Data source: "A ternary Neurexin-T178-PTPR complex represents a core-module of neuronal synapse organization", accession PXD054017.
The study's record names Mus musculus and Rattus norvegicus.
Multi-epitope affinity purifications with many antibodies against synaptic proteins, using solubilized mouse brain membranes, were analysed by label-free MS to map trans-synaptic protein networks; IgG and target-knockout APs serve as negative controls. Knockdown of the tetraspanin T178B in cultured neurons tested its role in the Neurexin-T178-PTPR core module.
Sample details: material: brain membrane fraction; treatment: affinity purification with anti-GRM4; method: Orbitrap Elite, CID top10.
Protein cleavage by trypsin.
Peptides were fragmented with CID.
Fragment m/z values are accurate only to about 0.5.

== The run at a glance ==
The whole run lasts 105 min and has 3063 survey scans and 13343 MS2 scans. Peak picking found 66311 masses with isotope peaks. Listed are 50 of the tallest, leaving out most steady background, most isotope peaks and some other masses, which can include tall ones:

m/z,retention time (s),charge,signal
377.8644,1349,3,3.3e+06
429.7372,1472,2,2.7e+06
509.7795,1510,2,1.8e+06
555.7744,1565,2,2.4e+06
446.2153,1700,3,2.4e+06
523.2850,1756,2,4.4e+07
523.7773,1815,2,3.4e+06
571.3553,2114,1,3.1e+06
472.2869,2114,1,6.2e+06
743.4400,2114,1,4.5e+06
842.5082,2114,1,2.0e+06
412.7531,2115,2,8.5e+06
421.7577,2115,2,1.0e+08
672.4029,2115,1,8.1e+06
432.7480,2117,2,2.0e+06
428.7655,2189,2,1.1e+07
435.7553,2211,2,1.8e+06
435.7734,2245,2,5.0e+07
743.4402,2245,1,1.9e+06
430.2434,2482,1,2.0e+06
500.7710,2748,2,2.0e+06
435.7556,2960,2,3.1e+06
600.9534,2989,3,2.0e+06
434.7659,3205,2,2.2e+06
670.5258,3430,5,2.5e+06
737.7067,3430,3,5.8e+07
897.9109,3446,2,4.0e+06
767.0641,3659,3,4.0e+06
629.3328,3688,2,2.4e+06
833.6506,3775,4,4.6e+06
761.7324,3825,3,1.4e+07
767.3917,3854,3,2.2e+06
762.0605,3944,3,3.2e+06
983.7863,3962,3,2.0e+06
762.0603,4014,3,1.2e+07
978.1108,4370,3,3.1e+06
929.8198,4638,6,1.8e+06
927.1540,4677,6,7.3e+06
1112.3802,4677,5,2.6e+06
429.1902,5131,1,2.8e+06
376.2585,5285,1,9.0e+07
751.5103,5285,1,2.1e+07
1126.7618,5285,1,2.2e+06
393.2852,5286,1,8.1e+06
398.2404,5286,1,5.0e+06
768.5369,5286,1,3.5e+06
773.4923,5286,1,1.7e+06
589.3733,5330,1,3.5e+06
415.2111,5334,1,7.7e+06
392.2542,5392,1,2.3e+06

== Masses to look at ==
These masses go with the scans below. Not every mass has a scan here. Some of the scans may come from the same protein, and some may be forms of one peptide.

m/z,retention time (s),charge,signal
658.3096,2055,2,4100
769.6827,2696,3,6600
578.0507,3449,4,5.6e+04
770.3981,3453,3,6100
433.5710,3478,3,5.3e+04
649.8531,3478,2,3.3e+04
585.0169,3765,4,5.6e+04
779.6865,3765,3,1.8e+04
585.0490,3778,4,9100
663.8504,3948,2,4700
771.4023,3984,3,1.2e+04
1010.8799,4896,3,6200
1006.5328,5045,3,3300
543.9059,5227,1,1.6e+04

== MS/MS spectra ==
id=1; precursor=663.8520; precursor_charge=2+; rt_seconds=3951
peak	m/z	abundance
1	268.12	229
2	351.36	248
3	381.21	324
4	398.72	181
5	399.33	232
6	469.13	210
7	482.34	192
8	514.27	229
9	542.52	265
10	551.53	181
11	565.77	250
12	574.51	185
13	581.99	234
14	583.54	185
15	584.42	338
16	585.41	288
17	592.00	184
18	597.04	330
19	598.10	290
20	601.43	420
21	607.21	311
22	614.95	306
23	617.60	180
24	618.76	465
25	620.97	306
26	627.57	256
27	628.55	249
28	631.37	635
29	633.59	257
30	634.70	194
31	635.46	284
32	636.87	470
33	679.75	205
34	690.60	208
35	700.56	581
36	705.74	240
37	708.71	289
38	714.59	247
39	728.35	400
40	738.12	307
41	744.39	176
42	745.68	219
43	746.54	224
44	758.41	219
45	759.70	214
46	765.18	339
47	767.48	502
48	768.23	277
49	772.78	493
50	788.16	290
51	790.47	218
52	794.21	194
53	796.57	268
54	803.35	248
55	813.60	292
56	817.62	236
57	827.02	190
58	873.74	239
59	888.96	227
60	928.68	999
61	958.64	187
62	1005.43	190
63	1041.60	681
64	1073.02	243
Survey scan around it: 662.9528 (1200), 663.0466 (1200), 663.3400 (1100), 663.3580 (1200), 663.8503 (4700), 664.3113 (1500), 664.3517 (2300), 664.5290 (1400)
Peptide matches:
#1 [Formyl]-EKLDLVSYFGK | medium
#2 EK[Formyl]LDLVSYFGK | very low
The peaks do not settle the modification site.
Protein: 2',3'-cyclic-nucleotide 3'-phosphodiesterase (Cnp, P13233, Rattus norvegicus)
Annotated peaks for the leading candidate: 351.36 is y3, 399.33 is b3, 514.27 is y4 or b4, 601.43 is y5, 627.57 is b5, 700.56 is y6, 796.57 is b7-NH3 or y7-NH3, 813.60 is y7 or b7, 928.68 is y8, 958.64 is b8-H2O, 1041.60 is y9

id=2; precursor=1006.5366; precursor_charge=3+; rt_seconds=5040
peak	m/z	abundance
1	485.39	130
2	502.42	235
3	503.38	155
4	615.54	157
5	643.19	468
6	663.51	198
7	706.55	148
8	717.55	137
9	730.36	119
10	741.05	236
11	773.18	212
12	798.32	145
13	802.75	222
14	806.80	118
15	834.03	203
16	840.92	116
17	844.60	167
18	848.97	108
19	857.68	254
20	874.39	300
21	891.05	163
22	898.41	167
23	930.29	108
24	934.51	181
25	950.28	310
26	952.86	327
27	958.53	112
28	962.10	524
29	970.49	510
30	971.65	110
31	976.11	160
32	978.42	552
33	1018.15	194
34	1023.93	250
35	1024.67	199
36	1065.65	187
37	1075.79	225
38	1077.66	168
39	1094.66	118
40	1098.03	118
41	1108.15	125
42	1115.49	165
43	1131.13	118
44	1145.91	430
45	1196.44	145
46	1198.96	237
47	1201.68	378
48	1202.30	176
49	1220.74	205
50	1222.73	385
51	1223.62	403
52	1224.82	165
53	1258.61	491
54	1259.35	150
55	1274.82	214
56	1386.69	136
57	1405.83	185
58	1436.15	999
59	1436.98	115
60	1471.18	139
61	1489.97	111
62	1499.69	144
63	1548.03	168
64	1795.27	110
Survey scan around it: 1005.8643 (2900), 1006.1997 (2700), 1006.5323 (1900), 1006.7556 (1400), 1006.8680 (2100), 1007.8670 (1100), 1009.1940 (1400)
Peptide matches:
#1 AHVTLGC[Carbamidomethyl]AADVQPVQ[Deamidated]TGLDLLEILQQVK | medium
#2 AHVTLGC[Carbamidomethyl]AADVQ[Deamidated]PVQTGLDLLEILQQVK | very low
The peaks do not settle the modification site.
Protein: 2',3'-cyclic-nucleotide 3'-phosphodiesterase (Cnp, P13233, Rattus norvegicus), if the peptide is right
Annotated peaks for the leading candidate: 485.39 is y4-NH3, 502.42 is y4, 615.54 is y5, 857.68 is y7, 898.41 is y16++, 962.10 is y17++, 970.49 is y8, 971.65 is y8 isotope, 978.42 is b10-H2O, 1024.67 is b20++, 1077.66 is b11-H2O, 1145.91 is b22++, 1198.96 is y10, 1202.30 is b23++, 1223.62 is b12, 1224.82 is b12 isotope, 1258.61 is b24++, 1386.69 is b26++, 1436.15 is b27++, 1795.27 is y16

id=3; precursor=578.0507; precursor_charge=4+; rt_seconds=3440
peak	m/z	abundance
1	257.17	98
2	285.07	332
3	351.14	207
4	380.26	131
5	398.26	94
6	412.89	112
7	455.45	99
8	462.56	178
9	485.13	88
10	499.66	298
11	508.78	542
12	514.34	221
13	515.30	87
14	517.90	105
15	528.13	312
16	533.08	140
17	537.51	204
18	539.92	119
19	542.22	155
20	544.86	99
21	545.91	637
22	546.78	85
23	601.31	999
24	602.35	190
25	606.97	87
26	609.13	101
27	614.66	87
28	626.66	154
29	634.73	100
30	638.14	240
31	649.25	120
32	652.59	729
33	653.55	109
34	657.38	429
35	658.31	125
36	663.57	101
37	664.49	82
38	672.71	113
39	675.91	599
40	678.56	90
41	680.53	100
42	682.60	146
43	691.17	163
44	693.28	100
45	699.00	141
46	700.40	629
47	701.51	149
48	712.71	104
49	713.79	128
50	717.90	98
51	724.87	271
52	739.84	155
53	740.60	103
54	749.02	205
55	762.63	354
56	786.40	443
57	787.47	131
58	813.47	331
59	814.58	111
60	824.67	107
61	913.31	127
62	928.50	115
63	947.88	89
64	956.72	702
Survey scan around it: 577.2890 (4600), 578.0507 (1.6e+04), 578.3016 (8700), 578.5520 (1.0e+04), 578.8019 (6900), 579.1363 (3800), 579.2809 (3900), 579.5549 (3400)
Peptide matches:
#1 HFISGDEPKEKLDLVSYFGK | high
Protein: 2',3'-cyclic-nucleotide 3'-phosphodiesterase (Cnp, P13233, Rattus norvegicus)
Annotated peaks: 257.17 is a2, 285.07 is b2, 351.14 is y3, 380.26 is b3-H2O, 398.26 is b3, 485.13 is b4, 508.78 is y13+++, 514.34 is y4, 515.30 is y4 isotope, 542.22 is b5, 601.31 is y5, 602.35 is y5 isotope, 657.38 is b6, 658.31 is b6 isotope, 675.91 is y18+++, 700.40 is y6, 701.51 is y6 isotope, 749.02 is b13++, 762.63 is y13++, 786.40 is b7, 787.47 is b7 isotope, 813.47 is y7, 814.58 is y7 isotope, 913.31 is y16++, 928.50 is y8, 956.72 is y17++

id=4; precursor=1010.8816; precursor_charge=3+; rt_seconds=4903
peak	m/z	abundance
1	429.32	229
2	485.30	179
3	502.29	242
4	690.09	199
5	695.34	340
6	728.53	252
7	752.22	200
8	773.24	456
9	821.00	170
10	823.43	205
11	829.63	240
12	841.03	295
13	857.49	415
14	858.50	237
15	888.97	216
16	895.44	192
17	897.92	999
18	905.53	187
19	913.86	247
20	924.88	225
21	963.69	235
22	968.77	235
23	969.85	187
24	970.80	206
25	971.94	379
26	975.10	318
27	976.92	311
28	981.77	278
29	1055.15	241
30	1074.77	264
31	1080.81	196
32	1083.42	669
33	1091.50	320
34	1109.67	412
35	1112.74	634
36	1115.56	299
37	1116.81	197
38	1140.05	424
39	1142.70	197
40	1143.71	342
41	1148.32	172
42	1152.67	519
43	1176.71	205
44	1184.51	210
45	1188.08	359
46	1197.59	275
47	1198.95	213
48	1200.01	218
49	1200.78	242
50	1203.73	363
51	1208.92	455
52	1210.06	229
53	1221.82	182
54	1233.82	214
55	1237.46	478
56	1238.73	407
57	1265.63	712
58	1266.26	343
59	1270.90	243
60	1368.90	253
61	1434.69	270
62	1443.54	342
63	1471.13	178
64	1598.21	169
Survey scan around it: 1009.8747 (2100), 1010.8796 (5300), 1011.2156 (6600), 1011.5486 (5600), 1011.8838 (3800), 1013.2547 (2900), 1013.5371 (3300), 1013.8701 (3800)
Peptide matches:
#1 AHVTLGC[Propionamide]AADVQPVQTGLDLLEILQQVK | very low
Protein: 2',3'-cyclic-nucleotide 3'-phosphodiesterase (Cnp, P13233, Rattus norvegicus), if the peptide is right
Annotated peaks: 429.32 is y7++, 485.30 is y4-NH3, 502.29 is y4, 728.53 is y6, 857.49 is y7, 858.50 is y7 isotope, 895.44 is b9, 897.92 is y16++, 1083.42 is y9, 1091.50 is b11-H2O, 1109.67 is b11, 1140.05 is y21++, 1208.92 is b23++, 1237.46 is b12, 1265.63 is b24++, 1368.90 is y12

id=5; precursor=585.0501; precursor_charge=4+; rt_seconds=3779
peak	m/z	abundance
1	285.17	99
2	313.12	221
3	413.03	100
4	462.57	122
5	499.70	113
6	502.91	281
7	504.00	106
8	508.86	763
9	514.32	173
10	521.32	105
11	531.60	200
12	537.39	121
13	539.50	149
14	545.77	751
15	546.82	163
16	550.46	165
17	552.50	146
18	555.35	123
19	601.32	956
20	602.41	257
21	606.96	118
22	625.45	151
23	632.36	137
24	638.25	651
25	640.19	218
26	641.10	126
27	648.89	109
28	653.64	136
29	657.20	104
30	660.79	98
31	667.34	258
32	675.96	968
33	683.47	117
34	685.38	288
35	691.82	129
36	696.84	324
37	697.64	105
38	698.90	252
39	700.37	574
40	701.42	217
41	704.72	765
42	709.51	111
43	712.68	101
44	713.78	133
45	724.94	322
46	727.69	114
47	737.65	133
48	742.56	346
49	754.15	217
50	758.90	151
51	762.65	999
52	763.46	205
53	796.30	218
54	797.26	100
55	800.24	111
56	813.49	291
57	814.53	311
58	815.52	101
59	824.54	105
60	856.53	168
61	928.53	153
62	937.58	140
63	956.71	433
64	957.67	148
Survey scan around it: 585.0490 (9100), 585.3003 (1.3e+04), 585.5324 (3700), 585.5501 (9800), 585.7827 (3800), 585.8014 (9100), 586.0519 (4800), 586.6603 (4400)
Peptide matches:
#1 [Formyl]-HFISGDEPKEKLDLVSYFGK | low
#2 HFIS[Formyl]GDEPKEKLDLVSYFGK | very low
The peaks do not settle the modification site.
Protein: 2',3'-cyclic-nucleotide 3'-phosphodiesterase (Cnp, P13233, Rattus norvegicus), if the peptide is right
Annotated peaks for the leading candidate: 285.17 is a2, 313.12 is b2, 508.86 is y13+++ or b13+++, 514.32 is y4, 521.32 is y9++, 601.32 is y5, 602.41 is y5 isotope, 638.25 is y17+++, 648.89 is b11++, 667.34 is b6-H2O, 675.96 is y18+++, 685.38 is b6, 700.37 is y6, 701.42 is y6 isotope, 724.94 is y19+++, 762.65 is y13++, 796.30 is b7-H2O, 797.26 is b7-H2O isotope, 813.49 is y7, 928.53 is y8, 956.71 is y17++

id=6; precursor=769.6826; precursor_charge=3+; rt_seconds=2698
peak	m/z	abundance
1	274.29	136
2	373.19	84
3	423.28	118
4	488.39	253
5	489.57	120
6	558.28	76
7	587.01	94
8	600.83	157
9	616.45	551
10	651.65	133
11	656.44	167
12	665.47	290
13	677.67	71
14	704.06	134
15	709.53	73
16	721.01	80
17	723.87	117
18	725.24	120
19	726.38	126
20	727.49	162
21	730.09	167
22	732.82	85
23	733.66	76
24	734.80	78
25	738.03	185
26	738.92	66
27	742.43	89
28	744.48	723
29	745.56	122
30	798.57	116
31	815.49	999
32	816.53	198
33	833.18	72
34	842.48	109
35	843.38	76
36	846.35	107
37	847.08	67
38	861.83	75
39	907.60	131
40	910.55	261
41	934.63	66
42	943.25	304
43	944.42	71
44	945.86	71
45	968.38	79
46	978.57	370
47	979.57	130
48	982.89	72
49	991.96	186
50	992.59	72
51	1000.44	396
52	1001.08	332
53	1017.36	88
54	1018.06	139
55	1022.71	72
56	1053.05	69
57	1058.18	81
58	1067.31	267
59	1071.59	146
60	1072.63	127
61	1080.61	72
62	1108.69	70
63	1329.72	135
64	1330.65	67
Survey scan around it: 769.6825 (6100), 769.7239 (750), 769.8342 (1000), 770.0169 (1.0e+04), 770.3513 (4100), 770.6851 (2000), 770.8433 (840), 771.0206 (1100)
Peptide matches:
#1 FC[Carbamidomethyl]DYGKATGAEEYAQQDVVR | high
Protein: 2',3'-cyclic-nucleotide 3'-phosphodiesterase (Cnp, P13233, Rattus norvegicus)
Annotated peaks: 274.29 is y2, 373.19 is y3 or y6++, 423.28 is b3, 488.39 is y4, 558.28 is a4, 600.83 is b11++, 616.45 is y5, 656.44 is b12-H2O++, 665.47 is b12++, 721.01 is y19+++, 726.38 is y6-H2O, 727.49 is y6-NH3, 738.03 is b13-H2O++, 744.48 is y6, 745.56 is y6 isotope, 798.57 is y7-NH3, 815.49 is y7, 816.53 is y7 isotope, 833.18 is y15++, 842.48 is b7, 843.38 is b7 isotope, 846.35 is b15++, 861.83 is y16++, 910.55 is b16++, 943.25 is y17++, 978.57 is y8, 979.57 is y8 isotope, 1000.44 is b9 or y18++, 1058.18 is b19-H2O++, 1067.31 is b19++, 1071.59 is b10 or y19-H2O++, 1080.61 is y19++, 1329.72 is b12, 1330.65 is b12 isotope

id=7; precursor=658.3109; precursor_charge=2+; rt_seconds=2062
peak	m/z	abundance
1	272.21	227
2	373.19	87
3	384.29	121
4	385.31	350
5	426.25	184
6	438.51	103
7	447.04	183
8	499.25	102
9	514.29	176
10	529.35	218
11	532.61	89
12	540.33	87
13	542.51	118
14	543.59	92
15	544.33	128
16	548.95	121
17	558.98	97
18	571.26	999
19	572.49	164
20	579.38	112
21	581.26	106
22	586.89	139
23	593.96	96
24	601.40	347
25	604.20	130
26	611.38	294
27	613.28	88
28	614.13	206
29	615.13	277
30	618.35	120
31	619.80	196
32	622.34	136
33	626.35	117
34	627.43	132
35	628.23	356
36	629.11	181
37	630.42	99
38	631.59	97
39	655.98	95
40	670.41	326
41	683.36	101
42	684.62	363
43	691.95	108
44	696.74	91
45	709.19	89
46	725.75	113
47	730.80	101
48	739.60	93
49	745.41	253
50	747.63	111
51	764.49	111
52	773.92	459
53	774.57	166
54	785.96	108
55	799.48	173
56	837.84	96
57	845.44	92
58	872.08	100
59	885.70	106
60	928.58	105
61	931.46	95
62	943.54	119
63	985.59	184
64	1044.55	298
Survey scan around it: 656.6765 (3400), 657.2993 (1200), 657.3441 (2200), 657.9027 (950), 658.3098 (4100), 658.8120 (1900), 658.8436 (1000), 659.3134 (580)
Peptide matches:
#1 GGSQ[Deamidated]GEEVGELPR | high
Protein: 2',3'-cyclic-nucleotide 3'-phosphodiesterase (Cnp, P13233, Rattus norvegicus)
Annotated peaks: 272.21 is y2, 385.31 is y3, 499.25 is b6-H2O, 514.29 is y4, 571.26 is y5, 601.40 is y11++, 628.23 is b7-H2O, 629.11 is b7-H2O isotope, 670.41 is y6, 745.41 is b8, 799.48 is y7, 928.58 is y8, 931.46 is b10, 985.59 is y9, 1044.55 is b11

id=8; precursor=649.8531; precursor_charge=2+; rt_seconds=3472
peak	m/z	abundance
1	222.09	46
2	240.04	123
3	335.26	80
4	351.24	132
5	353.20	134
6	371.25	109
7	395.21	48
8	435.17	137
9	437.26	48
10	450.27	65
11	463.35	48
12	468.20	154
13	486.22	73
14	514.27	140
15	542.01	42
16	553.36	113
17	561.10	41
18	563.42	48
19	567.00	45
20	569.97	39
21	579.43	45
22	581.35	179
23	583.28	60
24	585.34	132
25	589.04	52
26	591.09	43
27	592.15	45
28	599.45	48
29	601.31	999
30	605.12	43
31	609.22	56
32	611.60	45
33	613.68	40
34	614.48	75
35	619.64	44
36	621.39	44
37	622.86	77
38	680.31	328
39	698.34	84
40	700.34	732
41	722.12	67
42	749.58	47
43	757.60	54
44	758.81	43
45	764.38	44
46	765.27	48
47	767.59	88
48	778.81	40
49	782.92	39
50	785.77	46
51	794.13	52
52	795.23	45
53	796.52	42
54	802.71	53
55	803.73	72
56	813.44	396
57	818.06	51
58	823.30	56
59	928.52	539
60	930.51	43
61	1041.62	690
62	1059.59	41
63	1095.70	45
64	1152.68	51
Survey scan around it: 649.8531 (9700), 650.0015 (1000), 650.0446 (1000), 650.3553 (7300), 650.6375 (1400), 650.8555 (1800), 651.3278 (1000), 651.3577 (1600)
Against scan 3, the neutral mass is about 1010.48 Da lighter. Recurring here: that scan's y3, y4, y5, y6, y7 and y8.
Peptide matches:
#1 EKLDLVSYFGK | high
Protein: 2',3'-cyclic-nucleotide 3'-phosphodiesterase (Cnp, P13233, Rattus norvegicus)
Annotated peaks: 240.04 is b2-H2O, 351.24 is y3, 353.20 is b3-H2O, 371.25 is b3, 468.20 is b4-H2O, 486.22 is b4, 514.27 is y4, 581.35 is b5-H2O, 583.28 is y5-H2O, 585.34 is y10++, 599.45 is b5, 601.31 is y5, 680.31 is b6-H2O, 698.34 is b6, 700.34 is y6, 767.59 is b7-H2O, 796.52 is y7-NH3, 813.44 is y7, 928.52 is y8, 930.51 is b8-H2O, 1041.62 is y9, 1095.70 is b9

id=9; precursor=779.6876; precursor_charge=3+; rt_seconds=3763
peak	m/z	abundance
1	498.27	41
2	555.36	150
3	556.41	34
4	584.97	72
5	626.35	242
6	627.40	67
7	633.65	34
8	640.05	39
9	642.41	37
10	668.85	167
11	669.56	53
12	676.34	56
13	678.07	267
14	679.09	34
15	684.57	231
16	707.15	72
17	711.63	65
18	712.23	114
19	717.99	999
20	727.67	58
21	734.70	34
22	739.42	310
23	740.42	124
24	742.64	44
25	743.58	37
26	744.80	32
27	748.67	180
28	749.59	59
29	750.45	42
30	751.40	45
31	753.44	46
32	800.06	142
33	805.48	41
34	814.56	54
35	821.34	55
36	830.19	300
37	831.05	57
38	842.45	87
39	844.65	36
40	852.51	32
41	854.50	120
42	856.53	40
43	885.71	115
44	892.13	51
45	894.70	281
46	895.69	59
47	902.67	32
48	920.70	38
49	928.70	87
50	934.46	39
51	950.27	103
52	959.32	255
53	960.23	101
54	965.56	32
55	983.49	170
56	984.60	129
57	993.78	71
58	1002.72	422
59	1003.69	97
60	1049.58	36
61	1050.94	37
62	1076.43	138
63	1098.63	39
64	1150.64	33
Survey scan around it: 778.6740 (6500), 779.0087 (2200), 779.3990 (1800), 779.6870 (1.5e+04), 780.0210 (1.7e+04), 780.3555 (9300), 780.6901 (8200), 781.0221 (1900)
Peptide matches:
#1 ADFSEEYKRLDEDLAGYC[Carbamidomethyl]R | high
Protein: 2',3'-cyclic-nucleotide 3'-phosphodiesterase (Cnp, P13233, Rattus norvegicus)
Annotated peaks: 498.27 is y3, 555.36 is y4, 556.41 is y4 isotope, 626.35 is y5, 627.40 is y5 isotope, 678.07 is b11++, 684.57 is y11++, 717.99 is y17+++, 739.42 is y6, 740.42 is y6 isotope, 748.67 is y12++, 800.06 is b13++, 830.19 is y13++, 842.45 is b7, 854.50 is y7, 856.53 is b14++, 885.71 is y14-H2O++, 892.13 is b15++, 894.70 is y14++, 920.70 is b16++, 959.32 is y15++, 983.49 is y8, 984.60 is y8 isotope, 1002.72 is y16++, 1076.43 is y17++, 1098.63 is y9

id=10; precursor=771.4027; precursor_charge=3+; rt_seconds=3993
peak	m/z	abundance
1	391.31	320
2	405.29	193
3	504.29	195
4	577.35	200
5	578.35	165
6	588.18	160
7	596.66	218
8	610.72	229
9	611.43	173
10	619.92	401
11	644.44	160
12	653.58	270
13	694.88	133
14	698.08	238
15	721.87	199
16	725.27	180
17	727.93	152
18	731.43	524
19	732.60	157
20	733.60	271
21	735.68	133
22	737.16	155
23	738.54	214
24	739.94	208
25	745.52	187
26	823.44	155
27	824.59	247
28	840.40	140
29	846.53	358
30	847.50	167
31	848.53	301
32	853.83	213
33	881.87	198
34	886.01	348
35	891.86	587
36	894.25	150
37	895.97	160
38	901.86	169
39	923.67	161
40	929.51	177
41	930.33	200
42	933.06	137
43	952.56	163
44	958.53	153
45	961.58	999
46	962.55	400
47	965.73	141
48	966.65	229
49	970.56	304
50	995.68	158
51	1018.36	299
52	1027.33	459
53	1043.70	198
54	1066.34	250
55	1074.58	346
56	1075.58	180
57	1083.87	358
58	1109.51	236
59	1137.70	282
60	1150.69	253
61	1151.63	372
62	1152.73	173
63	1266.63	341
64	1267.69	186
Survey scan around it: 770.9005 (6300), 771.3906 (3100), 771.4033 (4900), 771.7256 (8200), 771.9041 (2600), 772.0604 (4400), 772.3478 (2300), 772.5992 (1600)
Peptide matches: unknown

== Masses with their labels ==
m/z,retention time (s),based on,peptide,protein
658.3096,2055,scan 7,GGSQ[Deamidated]GEEVGELPR,Cnp
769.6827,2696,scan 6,FC[Carbamidomethyl]DYGKATGAEEYAQQDVVR,Cnp
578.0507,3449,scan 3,HFISGDEPKEKLDLVSYFGK,Cnp
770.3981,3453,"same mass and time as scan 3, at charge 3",HFISGDEPKEKLDLVSYFGK,Cnp
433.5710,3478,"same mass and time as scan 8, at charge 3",EKLDLVSYFGK,Cnp
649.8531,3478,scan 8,EKLDLVSYFGK,Cnp
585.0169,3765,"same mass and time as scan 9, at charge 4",ADFSEEYKRLDEDLAGYC[Carbamidomethyl]R,Cnp
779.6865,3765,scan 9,ADFSEEYKRLDEDLAGYC[Carbamidomethyl]R,Cnp
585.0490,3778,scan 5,[Formyl]-HFISGDEPKEKLDLVSYFGK (only a guess),"Cnp, if the peptide is right"
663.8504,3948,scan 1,[Formyl]-EKLDLVSYFGK (site uncertain),Cnp
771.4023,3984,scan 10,unknown,-
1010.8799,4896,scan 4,AHVTLGC[Propionamide]AADVQPVQTGLDLLEILQQVK (only a guess),"Cnp, if the peptide is right"
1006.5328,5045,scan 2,AHVTLGC[Carbamidomethyl]AADVQPVQ[Deamidated]TGLDLLEILQQVK (uncertain),"Cnp, if the peptide is right"
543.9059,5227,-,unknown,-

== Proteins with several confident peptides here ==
- Scans 1, 3, 6, 7, 8 and 9: 5 peptides of 2',3'-cyclic-nucleotide 3'-phosphodiesterase (Cnp, P13233, Rattus norvegicus). These scans cover residues 94-112, 224-243, 255-274 and 356-368 of its 420 residues. Scans 2, 4 and 5 may belong here too.